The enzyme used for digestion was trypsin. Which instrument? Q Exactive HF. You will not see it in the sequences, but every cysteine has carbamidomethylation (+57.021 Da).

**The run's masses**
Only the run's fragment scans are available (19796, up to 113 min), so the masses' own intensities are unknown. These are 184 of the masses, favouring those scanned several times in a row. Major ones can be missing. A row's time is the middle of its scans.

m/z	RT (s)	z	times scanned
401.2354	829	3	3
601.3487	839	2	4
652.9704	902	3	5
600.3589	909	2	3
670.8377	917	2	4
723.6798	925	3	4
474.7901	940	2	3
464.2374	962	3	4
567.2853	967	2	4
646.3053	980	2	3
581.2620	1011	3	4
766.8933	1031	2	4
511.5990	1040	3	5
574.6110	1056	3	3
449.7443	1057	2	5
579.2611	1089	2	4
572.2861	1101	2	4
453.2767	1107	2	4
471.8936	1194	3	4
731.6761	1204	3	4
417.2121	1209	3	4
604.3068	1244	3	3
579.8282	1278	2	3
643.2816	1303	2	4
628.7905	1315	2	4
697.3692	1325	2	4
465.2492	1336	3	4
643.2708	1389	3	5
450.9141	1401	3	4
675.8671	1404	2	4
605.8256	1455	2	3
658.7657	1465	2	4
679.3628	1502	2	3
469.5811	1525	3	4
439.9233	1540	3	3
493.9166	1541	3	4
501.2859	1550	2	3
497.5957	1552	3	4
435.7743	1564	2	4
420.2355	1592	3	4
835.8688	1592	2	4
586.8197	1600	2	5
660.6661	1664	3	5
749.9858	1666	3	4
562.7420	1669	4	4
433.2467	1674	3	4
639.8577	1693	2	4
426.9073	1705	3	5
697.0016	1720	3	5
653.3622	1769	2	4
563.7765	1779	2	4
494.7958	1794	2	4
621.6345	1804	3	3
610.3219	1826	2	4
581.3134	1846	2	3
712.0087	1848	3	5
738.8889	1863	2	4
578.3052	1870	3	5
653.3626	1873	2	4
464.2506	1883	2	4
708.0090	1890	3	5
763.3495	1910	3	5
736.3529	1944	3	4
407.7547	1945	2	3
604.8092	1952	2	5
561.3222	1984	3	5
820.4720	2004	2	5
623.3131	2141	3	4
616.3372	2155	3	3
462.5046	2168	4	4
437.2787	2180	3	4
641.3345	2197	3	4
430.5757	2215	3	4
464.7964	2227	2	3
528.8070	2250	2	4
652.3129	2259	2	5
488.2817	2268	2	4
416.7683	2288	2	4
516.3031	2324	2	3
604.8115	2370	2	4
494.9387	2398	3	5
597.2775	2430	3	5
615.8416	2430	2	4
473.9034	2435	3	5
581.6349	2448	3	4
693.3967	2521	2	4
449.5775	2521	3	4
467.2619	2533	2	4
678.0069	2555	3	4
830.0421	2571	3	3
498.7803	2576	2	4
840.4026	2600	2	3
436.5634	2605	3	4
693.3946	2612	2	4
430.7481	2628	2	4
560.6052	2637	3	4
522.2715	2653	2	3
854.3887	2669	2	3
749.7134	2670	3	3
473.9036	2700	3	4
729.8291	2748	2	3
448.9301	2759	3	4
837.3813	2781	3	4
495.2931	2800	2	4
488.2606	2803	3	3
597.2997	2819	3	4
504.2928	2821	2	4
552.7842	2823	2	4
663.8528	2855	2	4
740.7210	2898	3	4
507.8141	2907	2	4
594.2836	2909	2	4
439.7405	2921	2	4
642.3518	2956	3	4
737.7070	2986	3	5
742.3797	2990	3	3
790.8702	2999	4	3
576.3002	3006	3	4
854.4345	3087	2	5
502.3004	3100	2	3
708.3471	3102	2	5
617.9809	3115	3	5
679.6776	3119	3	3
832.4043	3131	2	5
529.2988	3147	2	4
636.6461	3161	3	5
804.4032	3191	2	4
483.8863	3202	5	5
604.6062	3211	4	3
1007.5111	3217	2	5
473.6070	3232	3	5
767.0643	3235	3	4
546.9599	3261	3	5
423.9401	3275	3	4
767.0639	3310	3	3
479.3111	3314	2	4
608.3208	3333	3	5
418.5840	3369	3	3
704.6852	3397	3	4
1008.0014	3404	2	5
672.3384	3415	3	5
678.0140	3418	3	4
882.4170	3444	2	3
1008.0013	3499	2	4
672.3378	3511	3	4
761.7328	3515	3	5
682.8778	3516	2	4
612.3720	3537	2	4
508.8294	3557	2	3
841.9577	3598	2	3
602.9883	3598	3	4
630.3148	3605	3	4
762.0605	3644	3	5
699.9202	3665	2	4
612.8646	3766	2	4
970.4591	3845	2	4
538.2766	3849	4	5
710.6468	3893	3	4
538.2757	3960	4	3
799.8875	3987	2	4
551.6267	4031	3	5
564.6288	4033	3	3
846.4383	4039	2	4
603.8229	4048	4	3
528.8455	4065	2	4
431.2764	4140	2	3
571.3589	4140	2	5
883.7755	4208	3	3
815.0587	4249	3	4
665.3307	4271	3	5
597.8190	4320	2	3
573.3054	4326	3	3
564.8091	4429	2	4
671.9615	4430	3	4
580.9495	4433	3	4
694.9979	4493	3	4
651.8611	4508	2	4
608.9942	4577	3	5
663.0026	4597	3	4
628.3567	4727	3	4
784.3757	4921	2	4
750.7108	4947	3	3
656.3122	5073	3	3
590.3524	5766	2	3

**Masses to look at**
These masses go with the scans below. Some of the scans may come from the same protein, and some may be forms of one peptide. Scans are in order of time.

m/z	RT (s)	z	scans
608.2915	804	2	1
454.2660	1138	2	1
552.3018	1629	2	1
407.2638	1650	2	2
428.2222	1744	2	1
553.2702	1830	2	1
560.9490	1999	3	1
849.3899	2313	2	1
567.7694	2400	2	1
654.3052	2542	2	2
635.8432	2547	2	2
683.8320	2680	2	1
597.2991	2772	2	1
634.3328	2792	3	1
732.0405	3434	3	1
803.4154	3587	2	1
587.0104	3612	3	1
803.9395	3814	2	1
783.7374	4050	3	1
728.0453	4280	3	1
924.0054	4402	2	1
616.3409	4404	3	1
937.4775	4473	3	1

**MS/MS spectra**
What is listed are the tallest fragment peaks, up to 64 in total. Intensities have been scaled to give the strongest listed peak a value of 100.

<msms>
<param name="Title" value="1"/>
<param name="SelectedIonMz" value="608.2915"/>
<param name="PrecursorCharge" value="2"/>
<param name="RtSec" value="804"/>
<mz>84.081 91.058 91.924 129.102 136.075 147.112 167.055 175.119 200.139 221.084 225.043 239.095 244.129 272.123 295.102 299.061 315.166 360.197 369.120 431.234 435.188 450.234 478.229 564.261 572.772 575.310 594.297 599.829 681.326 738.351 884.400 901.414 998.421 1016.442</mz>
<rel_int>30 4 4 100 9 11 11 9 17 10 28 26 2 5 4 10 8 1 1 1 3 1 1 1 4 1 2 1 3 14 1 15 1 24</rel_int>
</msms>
Best match: AKDYGSYAQGR 99%
Assigned peaks:
ion	m/z
Imm-K-NH3	84.08
Imm-Y	136.08
y1	175.12
b2	200.14
b3	315.17
y3	360.20
y4	431.23
a4	450.23
b4	478.23
y10-NH3²⁺	564.26
y10²⁺	572.77
y5	594.30
y6	681.33
y7	738.35
y8	901.41
y9-H2O	998.42
y9	1016.44

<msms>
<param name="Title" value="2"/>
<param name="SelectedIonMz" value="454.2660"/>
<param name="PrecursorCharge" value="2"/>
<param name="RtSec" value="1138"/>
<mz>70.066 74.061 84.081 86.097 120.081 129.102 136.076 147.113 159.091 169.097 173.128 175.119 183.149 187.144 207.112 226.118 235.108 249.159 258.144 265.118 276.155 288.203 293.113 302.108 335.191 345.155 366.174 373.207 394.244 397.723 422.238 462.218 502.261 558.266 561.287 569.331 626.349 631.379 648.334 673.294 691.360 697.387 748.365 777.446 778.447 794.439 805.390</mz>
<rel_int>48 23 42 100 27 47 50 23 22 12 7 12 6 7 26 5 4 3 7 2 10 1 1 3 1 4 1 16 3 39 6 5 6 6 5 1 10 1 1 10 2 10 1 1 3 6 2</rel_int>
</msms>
Best match: IPAGPVPEK 95%
Assigned peaks:
ion	m/z
Imm-P	70.07
Imm-K-NH3	84.08
Imm-L/I	86.10
y1-H2O	129.10
y1	147.11
internal PA	169.10
a2	183.15
internal PAG	226.12
y2-H2O	258.14
y2	276.16
y3	373.21
y8²⁺	397.72
internal PAGPV	422.24
y5	569.33
y6	626.35
y7	697.39
y8	794.44

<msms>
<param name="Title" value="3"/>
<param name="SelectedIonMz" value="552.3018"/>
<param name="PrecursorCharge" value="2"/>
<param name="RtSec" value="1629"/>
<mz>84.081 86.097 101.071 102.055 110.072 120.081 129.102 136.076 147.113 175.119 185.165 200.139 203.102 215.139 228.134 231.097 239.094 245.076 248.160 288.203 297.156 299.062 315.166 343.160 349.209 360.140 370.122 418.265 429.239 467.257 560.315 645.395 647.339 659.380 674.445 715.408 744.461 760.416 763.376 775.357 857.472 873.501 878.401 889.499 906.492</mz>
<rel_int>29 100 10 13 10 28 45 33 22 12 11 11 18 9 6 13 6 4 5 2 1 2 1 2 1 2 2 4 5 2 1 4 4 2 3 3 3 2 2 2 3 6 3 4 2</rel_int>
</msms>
Best match: TEEVNIGLTK 99%
Assigned peaks:
ion	m/z
Imm-K-NH3	84.08
Imm-L/I	86.10
Imm-E	102.06
y1-H2O	129.10
y1	147.11
a2	203.10
b2	231.10
y2	248.16
internal EVN	343.16
b3	360.14
y4	418.27
y6	645.40
y7	744.46
y8	873.50

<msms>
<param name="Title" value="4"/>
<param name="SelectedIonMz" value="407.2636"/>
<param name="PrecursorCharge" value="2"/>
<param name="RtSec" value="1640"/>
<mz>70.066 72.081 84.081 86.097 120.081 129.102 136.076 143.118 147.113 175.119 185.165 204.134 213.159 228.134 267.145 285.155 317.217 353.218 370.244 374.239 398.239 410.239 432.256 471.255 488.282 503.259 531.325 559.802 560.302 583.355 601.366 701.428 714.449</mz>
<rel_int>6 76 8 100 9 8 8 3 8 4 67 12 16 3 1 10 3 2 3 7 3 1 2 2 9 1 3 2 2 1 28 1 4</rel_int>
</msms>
Best match: VILNGLGK 99%
Assigned peaks:
ion	m/z
Imm-V	72.08
Imm-K-NH3	84.08
Imm-L/I	86.10
y1-H2O	129.10
y1	147.11
a2	185.17
y2	204.13
b2	213.16
internal LN	228.13
internal LNG	285.16
y3	317.22
y4	374.24
internal ILNG	398.24
y5-NH3	471.26
y5	488.28
y6	601.37
y7	714.45

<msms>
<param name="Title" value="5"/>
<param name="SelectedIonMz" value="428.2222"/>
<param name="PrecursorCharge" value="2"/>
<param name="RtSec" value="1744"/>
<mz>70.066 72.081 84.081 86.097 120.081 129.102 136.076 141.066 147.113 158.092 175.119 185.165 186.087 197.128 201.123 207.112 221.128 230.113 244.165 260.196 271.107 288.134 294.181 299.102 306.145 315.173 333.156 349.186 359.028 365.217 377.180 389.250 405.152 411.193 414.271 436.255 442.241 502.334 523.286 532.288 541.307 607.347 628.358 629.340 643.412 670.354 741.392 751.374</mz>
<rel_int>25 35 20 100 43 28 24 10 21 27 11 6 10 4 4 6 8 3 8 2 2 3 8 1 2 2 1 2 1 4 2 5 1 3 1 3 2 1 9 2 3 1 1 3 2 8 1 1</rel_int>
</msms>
Best match: NAFSAAFK 99%
Assigned peaks:
ion	m/z
Imm-K-NH3	84.08
Imm-F	120.08
y1-H2O	129.10
y1	147.11
a2	158.09
b2	186.09
internal SAA	230.11
internal AFS-H2O	288.13
y2	294.18
internal AFS	306.15
b3	333.16
y3	365.22
internal AFSA	377.18
y4	436.26
y5	523.29
y6	670.35
y7	741.39

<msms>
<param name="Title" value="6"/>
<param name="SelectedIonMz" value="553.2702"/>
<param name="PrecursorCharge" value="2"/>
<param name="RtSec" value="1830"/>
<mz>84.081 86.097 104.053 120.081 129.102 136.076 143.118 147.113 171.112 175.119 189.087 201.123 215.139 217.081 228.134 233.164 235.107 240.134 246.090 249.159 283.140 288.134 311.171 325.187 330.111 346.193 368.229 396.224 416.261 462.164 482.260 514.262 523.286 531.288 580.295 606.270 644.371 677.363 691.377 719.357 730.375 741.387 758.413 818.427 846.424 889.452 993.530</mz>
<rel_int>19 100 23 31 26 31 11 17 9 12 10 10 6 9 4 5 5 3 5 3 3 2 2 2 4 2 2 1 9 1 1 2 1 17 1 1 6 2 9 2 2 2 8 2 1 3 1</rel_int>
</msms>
Best match: DTMNIN(deam)GLAR 99%
Assigned peaks:
ion	m/z
Imm-L/I	86.10
Imm-M	104.05
internal GL-CO	143.12
internal GL	171.11
y1	175.12
a2	189.09
b2	217.08
internal NI	228.13
internal MN	246.09
b3-H2O	330.11
y4	416.26
b4	462.16
y5-NH3	514.26
y5	531.29
y6	644.37
y7-NH3	741.39
y7	758.41
y8	889.45

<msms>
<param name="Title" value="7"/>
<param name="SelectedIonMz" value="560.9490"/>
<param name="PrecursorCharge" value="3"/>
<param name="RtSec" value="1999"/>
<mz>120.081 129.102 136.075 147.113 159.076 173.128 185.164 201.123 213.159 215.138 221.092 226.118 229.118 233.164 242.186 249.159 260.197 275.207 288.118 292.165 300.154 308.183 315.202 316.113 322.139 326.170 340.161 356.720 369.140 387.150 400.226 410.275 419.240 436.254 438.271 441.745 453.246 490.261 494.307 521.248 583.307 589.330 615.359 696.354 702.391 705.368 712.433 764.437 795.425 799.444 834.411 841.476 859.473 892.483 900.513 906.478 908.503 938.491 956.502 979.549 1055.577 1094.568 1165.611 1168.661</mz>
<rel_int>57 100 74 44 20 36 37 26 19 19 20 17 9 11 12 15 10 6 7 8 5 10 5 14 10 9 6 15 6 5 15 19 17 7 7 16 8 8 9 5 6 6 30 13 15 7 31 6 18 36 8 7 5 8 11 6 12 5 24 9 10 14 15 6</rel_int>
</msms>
Best match: VTDAEADALVEEYKK 99%
Assigned peaks:
ion	m/z
y1-H2O	129.10
Imm-Y	136.08
y1	147.11
a2	173.13
b2	201.12
y2	275.21
internal TDA	288.12
internal DAL	300.15
internal DAE	316.11
internal DAEA	387.15
y3	438.27
y10²⁺	583.31
y5	696.35
y6	795.43
y7	908.50
y8	979.55
y9	1094.57
y10	1165.61

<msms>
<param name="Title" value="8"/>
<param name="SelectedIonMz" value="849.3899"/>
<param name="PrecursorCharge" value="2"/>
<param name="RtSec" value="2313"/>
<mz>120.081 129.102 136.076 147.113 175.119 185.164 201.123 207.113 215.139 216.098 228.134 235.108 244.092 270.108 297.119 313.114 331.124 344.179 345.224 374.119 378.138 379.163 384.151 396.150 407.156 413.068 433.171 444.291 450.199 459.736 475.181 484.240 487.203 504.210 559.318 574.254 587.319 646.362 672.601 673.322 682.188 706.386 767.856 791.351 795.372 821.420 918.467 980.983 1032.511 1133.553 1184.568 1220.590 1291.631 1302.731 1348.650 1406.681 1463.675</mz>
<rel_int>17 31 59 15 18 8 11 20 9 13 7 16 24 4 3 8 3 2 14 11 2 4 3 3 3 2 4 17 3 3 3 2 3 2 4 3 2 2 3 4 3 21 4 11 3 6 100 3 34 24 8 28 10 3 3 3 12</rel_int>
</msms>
Best match: YAN(deam)GASTNPDFDVVAR 99%
Assigned peaks:
ion	m/z
Imm-F	120.08
Imm-Y	136.08
y1	175.12
a2	207.11
internal TN	216.10
b2	235.11
internal AN(deam)G	244.09
internal N(deam)GAS	331.12
y3	345.22
a4	379.16
b4	407.16
y4	444.29
y8²⁺	459.74
internal PDFD	475.18
y5	559.32
internal PDFDV	574.25
internal PDFDVV	673.32
y6	706.39
y15²⁺	767.86
y7	821.42
y8	918.47
y9	1032.51
y10	1133.55
y11	1220.59
y12	1291.63
y13	1348.65
y14	1463.68

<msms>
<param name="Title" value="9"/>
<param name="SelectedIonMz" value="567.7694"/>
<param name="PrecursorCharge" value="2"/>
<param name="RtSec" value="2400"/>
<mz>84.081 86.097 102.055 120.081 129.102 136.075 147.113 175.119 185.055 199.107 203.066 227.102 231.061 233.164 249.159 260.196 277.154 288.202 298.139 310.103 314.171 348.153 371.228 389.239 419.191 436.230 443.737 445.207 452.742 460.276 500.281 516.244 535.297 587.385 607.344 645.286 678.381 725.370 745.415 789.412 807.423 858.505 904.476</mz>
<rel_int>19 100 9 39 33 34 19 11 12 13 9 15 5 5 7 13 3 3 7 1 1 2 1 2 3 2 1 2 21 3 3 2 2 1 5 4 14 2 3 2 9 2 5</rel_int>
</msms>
Best match: DDPEAFAELK 99%
Assigned peaks:
ion	m/z
Imm-K-NH3	84.08
Imm-L/I	86.10
Imm-E	102.06
Imm-F	120.08
y1-H2O	129.10
y1	147.11
internal PE-CO	199.11
a2	203.07
internal PE	227.10
b2	231.06
y2	260.20
internal PEA	298.14
b3-H2O	310.10
internal AEL	314.17
internal EAF	348.15
y3-H2O	371.23
y3	389.24
internal EAFA	419.19
y8-H2O²⁺	443.74
internal PEAF	445.21
y8²⁺	452.74
y4	460.28
internal PEAFA	516.24
y5	607.34
internal PEAFAE	645.29
y6	678.38
y7-H2O	789.41
y7	807.42
y8	904.48

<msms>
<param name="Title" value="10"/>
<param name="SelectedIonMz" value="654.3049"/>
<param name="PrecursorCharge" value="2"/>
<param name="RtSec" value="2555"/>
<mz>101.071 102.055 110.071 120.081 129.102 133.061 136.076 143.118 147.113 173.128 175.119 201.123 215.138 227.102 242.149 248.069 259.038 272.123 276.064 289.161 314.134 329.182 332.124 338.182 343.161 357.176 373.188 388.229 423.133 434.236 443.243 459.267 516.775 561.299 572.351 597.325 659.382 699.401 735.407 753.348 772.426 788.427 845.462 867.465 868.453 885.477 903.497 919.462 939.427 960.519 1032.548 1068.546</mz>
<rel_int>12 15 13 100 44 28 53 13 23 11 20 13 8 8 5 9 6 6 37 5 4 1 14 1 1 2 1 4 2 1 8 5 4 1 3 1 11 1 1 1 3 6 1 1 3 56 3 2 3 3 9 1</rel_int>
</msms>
Best match: DCFPESLAVNR 99%
Assigned peaks:
ion	m/z
Imm-E	102.06
Imm-F	120.08
internal SL-CO	173.13
y1	175.12
internal SL	201.12
internal PE	227.10
a2	248.07
b2	276.06
y2	289.16
internal PES	314.13
y3	388.23
b3	423.13
y8-H2O²⁺	434.24
y8²⁺	443.24
y4	459.27
y9²⁺	516.78
y5	572.35
internal PESLAV	597.33
y6	659.38
y7	788.43
y8-H2O	867.47
y8-NH3	868.45
y8	885.48
y9	1032.55

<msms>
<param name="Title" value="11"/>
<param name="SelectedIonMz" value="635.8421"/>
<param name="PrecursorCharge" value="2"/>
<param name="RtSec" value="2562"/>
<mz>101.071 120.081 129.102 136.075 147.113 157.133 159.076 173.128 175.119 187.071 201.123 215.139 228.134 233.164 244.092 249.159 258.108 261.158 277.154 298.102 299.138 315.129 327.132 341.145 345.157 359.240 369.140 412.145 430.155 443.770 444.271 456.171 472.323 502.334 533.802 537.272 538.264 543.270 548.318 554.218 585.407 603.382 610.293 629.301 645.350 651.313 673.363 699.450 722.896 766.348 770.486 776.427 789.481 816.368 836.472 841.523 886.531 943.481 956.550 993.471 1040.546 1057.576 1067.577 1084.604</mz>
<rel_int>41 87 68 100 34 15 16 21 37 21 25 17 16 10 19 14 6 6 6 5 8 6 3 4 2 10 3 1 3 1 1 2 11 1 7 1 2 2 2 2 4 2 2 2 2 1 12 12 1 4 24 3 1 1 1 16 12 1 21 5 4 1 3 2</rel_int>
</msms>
Best match: ADQDAANLLLAR 99%
Assigned peaks:
ion	m/z
Imm-Q	101.07
a2	159.08
y1	175.12
b2	187.07
internal DAA	258.11
b3-NH3	298.10
b3	315.13
y3	359.24
b4-H2O	412.15
b4	430.16
y4	472.32
y10-H2O²⁺	533.80
b6-H2O	554.22
y5	585.41
y6	699.45
y7	770.49
y8	841.52
y9	956.55
y10-NH3	1067.58
y10	1084.60

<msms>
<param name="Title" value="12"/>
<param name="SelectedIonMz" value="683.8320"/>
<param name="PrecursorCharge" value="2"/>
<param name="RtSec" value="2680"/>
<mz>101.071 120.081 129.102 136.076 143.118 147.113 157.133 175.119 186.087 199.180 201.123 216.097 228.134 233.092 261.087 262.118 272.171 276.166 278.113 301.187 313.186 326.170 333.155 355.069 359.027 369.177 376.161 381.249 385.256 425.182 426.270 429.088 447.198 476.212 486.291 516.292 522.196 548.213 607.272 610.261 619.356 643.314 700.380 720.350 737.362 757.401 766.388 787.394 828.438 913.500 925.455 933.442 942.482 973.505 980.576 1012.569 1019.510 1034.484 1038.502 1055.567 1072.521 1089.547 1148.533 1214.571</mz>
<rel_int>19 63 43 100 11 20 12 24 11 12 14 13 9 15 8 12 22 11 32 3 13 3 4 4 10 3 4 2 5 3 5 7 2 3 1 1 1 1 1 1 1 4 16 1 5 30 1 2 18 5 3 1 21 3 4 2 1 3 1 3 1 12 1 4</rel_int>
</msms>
Best match: YNFNAGPSMLPR 99%
Assigned peaks:
ion	m/z
Imm-F	120.08
Imm-Y	136.08
y1	175.12
internal NA	186.09
b2-NH3	261.09
internal NF	262.12
y2	272.17
b2	278.11
internal FNA	333.16
internal NFN	376.16
y3	385.26
b3	425.18
internal NFNA	447.20
y4	516.29
b4-NH3	522.20
b5	610.26
y6	700.38
y7	757.40
y8	828.44
y9-NH3	925.46
y9	942.48
y10-NH3	1072.52
y10	1089.55

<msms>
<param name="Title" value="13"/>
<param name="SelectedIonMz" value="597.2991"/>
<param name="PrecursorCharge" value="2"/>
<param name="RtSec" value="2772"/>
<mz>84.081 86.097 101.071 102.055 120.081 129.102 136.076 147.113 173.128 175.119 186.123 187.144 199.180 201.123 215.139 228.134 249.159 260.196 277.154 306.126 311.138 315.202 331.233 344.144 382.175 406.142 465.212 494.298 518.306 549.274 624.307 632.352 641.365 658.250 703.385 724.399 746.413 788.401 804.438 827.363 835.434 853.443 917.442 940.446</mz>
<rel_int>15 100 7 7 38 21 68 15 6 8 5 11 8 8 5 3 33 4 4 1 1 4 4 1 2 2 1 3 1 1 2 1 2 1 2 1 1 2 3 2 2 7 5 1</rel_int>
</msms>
Best match: YLEM(ox)FYALK 99%
Assigned peaks:
ion	m/z
Imm-K-NH3	84.08
Imm-L/I	86.10
Imm-E	102.06
Imm-F	120.08
y1-H2O	129.10
Imm-Y	136.08
y1	147.11
a2	249.16
y2	260.20
b2	277.15
internal FY	311.14
y3	331.23
internal FYA	382.18
y4	494.30
y5	641.37
y6-CH4SO	724.40
y6	788.40
y7-CH4SO	853.44
y7	917.44

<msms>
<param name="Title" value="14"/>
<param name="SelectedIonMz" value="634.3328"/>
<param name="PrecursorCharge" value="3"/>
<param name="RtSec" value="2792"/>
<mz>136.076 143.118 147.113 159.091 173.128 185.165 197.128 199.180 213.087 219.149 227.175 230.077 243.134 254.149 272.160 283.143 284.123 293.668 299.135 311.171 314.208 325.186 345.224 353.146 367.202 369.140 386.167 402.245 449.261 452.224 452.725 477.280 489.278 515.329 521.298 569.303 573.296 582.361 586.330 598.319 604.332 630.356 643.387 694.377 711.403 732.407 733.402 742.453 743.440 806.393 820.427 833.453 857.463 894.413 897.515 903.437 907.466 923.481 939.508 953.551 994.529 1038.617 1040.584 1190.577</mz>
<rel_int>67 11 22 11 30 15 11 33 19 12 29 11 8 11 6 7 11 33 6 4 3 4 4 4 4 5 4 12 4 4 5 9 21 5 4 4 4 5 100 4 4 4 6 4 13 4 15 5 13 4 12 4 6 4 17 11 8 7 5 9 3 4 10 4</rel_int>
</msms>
Best match: LLVQQEPDASSFPSGGIR 99%
Assigned peaks:
ion	m/z
a2	199.18
internal PD	213.09
b2	227.18
internal PDA	284.12
y6²⁺	293.67
internal PSGG	299.14
y3	345.22
y7²⁺	367.20
internal QQE	386.17
y4	402.25
y5	489.28
y6-NH3	569.30
b5	582.36
y6	586.33
b6-NH3	694.38
b6	711.40
y7	733.40
y8	820.43
y9	907.47
b8	923.48
y12	1190.58

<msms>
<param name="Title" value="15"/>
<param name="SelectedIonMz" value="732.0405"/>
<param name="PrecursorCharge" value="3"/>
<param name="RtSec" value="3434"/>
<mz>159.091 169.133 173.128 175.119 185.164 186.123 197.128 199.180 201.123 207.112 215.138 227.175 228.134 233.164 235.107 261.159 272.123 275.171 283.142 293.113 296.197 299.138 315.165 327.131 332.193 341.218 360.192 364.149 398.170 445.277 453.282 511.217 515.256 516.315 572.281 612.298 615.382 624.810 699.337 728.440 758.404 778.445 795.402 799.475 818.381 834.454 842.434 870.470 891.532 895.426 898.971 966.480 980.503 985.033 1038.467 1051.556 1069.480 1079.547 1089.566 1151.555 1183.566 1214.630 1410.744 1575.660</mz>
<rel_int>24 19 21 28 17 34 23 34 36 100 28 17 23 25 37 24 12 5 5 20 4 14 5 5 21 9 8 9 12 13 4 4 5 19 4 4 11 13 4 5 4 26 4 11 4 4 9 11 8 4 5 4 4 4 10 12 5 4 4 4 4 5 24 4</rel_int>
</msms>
Best match: SFYEAGKPVYCIYVAIGQK as its M+1 isotope 99%
Assigned peaks:
ion	m/z
a2	207.11
b2	235.11
y2	275.17
y3-NH3	315.17
y3	332.19
internal VAIG	341.22
internal PVY	360.19
internal YEA	364.15
b3	398.17
y4	445.28
internal FYEA	511.22
y5	516.32
y6	615.38
b12-H2O²⁺	699.34
y7	778.45
y8	891.53
y9	1051.56
y10	1214.63
y12	1410.74

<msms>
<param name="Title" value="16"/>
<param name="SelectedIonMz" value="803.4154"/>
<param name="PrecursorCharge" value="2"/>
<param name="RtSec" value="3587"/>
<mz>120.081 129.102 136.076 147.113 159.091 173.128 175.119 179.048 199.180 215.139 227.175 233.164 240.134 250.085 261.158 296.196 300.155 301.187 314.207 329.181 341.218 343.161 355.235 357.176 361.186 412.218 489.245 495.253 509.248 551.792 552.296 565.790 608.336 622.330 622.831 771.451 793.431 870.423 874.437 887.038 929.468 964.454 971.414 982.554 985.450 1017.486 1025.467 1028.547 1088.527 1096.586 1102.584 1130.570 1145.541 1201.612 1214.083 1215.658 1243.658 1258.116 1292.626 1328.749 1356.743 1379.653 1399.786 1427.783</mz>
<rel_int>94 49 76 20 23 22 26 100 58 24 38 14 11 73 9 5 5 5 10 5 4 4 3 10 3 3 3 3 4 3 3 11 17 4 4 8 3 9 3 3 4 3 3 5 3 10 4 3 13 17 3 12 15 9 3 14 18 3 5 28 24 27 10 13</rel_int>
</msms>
Best match: IISFGPRPNNFLAC 99%
Assigned peaks:
ion	m/z
Imm-F	120.08
y1	179.05
a2	199.18
b2	227.18
internal FL-CO	233.16
y2	250.09
internal FL	261.16
b3-H2O	296.20
b3	314.21
internal NNFL	489.25
b11²⁺	622.33
b11²⁺ iso1	622.83
b7	771.45
b9	982.55
y9	1088.53
b10	1096.59
y10	1145.54
a11	1215.66
b11	1243.66
y11	1292.63
a12	1328.75
b12	1356.74
y12	1379.65
a13	1399.79
b13	1427.78

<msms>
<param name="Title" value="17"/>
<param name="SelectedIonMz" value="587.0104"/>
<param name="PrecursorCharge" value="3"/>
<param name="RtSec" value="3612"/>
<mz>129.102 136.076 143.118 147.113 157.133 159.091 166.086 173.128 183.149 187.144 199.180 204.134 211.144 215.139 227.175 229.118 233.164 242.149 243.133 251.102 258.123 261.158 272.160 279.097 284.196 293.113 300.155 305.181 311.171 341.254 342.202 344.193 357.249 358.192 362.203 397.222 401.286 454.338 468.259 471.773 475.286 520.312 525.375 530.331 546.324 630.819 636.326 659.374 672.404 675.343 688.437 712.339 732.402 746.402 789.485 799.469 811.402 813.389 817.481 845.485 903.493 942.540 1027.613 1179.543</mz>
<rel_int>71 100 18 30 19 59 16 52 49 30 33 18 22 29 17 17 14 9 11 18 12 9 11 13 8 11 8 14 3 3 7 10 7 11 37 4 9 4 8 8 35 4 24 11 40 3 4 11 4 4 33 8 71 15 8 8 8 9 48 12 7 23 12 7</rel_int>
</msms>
Best match: KIVIAYEPIWAIGTGK 99%
Assigned peaks:
ion	m/z
y1-H2O	129.10
Imm-Y	136.08
y1	147.11
Imm-W	159.09
internal PI-CO	183.15
y2	204.13
internal PI	211.14
internal AIG	242.15
internal WA	258.12
internal IGT	272.16
internal VIA	284.20
internal YE	293.11
y3	305.18
b3	341.25
y4-H2O	344.19
y7-NH3²⁺	358.19
y4	362.20
internal PIW	397.22
b4	454.34
internal PIWA	468.26
y9²⁺	471.77
y5	475.29
b5	525.38
y6	546.32
b6	688.44
y7	732.40
a7	789.49
b7-H2O	799.47
b7	817.48
y8	845.49
y9	942.54
b9	1027.61

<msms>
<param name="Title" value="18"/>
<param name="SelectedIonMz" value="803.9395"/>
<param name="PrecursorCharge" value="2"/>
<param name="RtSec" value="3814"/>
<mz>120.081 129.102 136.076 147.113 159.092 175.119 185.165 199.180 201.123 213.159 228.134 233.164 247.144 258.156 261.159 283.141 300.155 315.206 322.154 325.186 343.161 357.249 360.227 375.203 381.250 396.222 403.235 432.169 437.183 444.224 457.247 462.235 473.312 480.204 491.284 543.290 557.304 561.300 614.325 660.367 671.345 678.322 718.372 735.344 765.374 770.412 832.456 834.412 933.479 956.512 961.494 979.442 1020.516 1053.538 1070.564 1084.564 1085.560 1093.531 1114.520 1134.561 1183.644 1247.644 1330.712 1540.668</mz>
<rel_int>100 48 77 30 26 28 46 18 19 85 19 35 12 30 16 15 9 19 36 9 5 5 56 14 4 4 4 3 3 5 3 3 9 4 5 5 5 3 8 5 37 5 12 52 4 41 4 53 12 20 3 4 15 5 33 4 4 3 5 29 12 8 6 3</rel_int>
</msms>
Best match: LVFINSVVGGAIDM(ox)R 99%
Assigned peaks:
ion	m/z
Imm-F	120.08
y1	175.12
a2	185.17
b2	213.16
internal IN	228.13
internal FI-CO	233.16
internal VF	247.14
y2-CH4SO	258.16
internal FI	261.16
internal AID	300.16
y2	322.15
b3	360.23
internal FIN	375.20
y3	437.18
internal FINS	462.24
b4	473.31
y5-CH4SO	557.30
y6-CH4SO	614.33
y7-CH4SO	671.35
y6	678.32
y7	735.34
y8-CH4SO	770.41
y8	834.41
y9	933.48
y10-CH4SO	956.51
y10	1020.52
y11-CH4SO	1070.56
y11	1134.56
y12-CH4SO	1183.64
y12	1247.64
y13-CH4SO	1330.71

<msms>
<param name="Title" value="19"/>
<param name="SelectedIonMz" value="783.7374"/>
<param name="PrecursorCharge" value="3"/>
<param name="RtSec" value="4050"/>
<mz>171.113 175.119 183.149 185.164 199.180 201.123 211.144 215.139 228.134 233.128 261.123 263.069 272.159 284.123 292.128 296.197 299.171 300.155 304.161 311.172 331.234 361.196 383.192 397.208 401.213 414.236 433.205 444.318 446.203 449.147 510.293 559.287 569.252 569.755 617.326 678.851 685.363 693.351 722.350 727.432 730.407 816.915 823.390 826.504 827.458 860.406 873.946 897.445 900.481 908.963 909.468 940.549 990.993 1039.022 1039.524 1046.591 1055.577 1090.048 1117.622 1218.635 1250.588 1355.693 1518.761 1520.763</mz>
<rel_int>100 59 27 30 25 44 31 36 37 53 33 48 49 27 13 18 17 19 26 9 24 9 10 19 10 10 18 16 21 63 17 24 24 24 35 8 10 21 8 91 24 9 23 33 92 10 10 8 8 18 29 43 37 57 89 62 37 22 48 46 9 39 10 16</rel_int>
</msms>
Best match: GITPYANLYHYDLPLALEER as its M+1 isotope 90%; else GITPYAN(deam)LYHYDLPLALEER 10%
The 1 Da shift has two readings: isotope or deamidation.
Assigned peaks for the first candidate:
ion	m/z
b2	171.11
y1	175.12
b3	272.16
internal ANL	299.17
y2	304.16
y7²⁺	414.24
y3	433.21
internal PYAN	446.20
internal PYANL	559.29
y5	617.33
internal PYANLY	722.35
y6	730.41
y7	827.46
y15²⁺	908.96
y15²⁺ iso1	909.47
y8	940.55
y17²⁺	1039.02
y17²⁺ iso1	1039.52
y9	1055.58
y10	1218.64
y11	1355.69
y12	1518.76

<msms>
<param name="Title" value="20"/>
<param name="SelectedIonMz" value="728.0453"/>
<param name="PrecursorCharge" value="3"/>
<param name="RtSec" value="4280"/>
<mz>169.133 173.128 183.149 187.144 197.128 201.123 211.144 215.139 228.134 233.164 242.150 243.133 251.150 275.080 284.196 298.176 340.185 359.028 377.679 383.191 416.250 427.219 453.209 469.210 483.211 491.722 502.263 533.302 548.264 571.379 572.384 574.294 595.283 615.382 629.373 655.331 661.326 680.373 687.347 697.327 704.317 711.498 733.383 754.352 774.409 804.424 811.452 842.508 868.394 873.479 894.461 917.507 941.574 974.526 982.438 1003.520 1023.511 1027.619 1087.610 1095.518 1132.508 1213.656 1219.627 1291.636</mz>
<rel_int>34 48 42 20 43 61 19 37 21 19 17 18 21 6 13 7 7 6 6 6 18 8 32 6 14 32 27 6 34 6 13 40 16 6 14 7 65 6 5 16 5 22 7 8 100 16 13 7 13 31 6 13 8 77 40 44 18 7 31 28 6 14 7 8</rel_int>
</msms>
Best match: HLSDPFGNNLLTVIAGSAERA 99%
Assigned peaks:
ion	m/z
internal LS-CO	173.13
internal LT-CO	187.14
internal LT-H2O	197.13
internal LS	201.12
internal LT	215.14
internal NL	228.13
internal IAG	242.15
b2	251.15
internal VIA	284.20
b7²⁺	377.68
b4	453.21
b9-NH3²⁺	483.21
b9²⁺	491.72
b10²⁺	548.26
b12²⁺	655.33
y7	661.33
b6	697.33
b7	754.35
y8	774.41
b8	868.39
y9	873.48
y10	974.53
b9	982.44
y11	1087.61
b10	1095.52
b12-H2O	1291.64

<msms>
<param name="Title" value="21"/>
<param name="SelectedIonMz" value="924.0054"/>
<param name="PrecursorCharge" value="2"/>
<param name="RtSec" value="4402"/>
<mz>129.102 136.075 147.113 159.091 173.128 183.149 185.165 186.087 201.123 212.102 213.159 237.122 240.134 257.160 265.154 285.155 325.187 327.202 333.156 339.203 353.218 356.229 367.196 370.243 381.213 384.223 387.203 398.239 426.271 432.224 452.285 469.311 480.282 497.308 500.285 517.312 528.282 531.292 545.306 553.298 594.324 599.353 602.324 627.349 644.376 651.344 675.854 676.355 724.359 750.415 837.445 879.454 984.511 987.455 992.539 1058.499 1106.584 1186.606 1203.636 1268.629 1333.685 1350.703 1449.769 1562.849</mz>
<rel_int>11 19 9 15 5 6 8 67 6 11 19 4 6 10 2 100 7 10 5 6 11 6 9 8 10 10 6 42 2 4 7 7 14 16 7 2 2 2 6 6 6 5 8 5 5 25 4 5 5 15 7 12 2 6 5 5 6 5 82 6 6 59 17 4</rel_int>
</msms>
Best match: ANVLVFPNLEVGNIGYK 99%
Assigned peaks:
ion	m/z
y1-H2O	129.10
Imm-Y	136.08
y1	147.11
internal VL-CO	185.17
b2	186.09
internal PN	212.10
internal VL	213.16
a3	257.16
b3	285.16
internal PNL	325.19
internal NVL	327.20
y3	367.20
a4	370.24
b4-NH3	381.21
internal VGNI	384.22
b4	398.24
internal NVLV	426.27
a5	469.31
y4	480.28
b5	497.31
internal PNLEV	553.30
y5	594.32
y11²⁺	602.32
b6-NH3	627.35
b6	644.38
y6	651.34
y12²⁺	675.85
y12²⁺ iso1	676.36
y7	750.42
y8	879.45
y9	992.54
y10	1106.58
y11-NH3	1186.61
y11	1203.64
y12-NH3	1333.69
y12	1350.70
y13	1449.77
y14	1562.85

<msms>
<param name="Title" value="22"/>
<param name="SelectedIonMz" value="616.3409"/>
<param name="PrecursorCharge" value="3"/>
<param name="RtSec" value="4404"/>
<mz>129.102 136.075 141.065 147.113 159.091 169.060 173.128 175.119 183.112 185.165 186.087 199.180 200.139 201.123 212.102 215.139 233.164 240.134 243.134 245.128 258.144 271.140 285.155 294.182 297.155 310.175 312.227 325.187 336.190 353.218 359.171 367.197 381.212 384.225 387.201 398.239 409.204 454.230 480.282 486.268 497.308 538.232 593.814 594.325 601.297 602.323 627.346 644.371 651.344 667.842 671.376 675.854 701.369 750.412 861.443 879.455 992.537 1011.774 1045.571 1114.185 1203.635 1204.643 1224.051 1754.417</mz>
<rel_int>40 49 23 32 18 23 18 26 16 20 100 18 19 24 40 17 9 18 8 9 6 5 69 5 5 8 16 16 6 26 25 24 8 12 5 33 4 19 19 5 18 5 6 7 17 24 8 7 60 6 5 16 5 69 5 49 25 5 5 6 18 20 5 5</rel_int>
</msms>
Same neutral mass as scan 21, in a different charge state and at about the same time. The peaks in common include scan 21's y5, y6, y7, y8, y9, y11, y11²⁺ and y12²⁺.
Best match: ANVLVFPNLEVGNIGYK 99%
Assigned peaks:
ion	m/z
y1-H2O	129.10
Imm-Y	136.08
y1	147.11
b2-NH3	169.06
b2	186.09
internal PN	212.10
internal LE-CO	215.14
internal LE	243.13
internal FP	245.13
internal VGN	271.14
b3	285.16
y2	310.18
internal VLV	312.23
internal PNL	325.19
internal FPN	359.17
y3	367.20
b4-NH3	381.21
internal VGNI	384.23
b4	398.24
internal PNLE	454.23
y4	480.28
b5	497.31
y5	594.33
y11²⁺	602.32
b6-NH3	627.35
b6	644.37
y6	651.34
y12²⁺	675.85
y7	750.41
y8-H2O	861.44
y8	879.46
y9	992.54
y11	1203.64
y11 iso1	1204.64

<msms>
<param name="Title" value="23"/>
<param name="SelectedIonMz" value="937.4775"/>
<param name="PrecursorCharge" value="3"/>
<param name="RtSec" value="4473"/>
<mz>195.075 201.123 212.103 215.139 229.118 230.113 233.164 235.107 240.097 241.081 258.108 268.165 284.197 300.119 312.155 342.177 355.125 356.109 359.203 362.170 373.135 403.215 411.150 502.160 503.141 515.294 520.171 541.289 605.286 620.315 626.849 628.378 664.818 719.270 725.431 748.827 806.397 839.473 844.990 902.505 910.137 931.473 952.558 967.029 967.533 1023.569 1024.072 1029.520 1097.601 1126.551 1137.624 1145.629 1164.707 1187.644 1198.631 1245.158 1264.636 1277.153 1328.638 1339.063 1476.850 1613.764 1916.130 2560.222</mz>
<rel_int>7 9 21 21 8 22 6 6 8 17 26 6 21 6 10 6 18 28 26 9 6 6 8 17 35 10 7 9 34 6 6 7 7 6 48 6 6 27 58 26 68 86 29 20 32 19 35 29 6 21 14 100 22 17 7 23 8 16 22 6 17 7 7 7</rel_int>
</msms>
Best match: QEDM(ox)PFLEDGRPVDLVLNPLGVPSR as its M+1 isotope 99%
Assigned peaks:
ion	m/z
internal DL-CO	201.12
internal NP	212.10
internal DL	229.12
a2	230.11
b2-H2O	240.10
b2-NH3	241.08
b2	258.11
internal PLG	268.17
internal PVD	312.16
y3-NH3	342.18
b3-H2O	355.13
b3-NH3	356.11
y3	359.20
b3	373.14
b4-H2O	502.16
b4-NH3	503.14
y5	515.29
b4	520.17
y6	628.38
y7	725.43
y8	839.47
y16²⁺	844.99
y17²⁺	902.51
precursor-NH3³⁺	931.47
y9	952.56
y18²⁺	967.03
y18²⁺ iso1	967.53
y19²⁺	1023.57
y19²⁺ iso1	1024.07
y21²⁺	1145.63
y11	1164.71

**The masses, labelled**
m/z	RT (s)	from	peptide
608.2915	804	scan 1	AKDYGSYAQGR
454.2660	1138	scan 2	IPAGPVPEK
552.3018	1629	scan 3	TEEVNIGLTK
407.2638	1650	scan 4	VILNGLGK
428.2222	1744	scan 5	NAFSAAFK
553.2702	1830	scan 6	DTMNIN(deam)GLAR
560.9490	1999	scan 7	VTDAEADALVEEYKK
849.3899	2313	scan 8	YAN(deam)GASTNPDFDVVAR
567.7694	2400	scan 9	DDPEAFAELK
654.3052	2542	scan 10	DCFPESLAVNR
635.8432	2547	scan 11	ADQDAANLLLAR
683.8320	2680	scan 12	YNFNAGPSMLPR
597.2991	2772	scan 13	YLEM(ox)FYALK
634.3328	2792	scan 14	LLVQQEPDASSFPSGGIR
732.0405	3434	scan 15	SFYEAGKPVYCIYVAIGQK as its M+1 isotope
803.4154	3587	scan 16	IISFGPRPNNFLAC
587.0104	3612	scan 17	KIVIAYEPIWAIGTGK
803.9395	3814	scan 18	LVFINSVVGGAIDM(ox)R
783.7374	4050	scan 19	GITPYANLYHYDLPLALEER as its M+1 isotope
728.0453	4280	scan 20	HLSDPFGNNLLTVIAGSAERA
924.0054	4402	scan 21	ANVLVFPNLEVGNIGYK
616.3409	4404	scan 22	ANVLVFPNLEVGNIGYK
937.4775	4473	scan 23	QEDM(ox)PFLEDGRPVDLVLNPLGVPSR as its M+1 isotope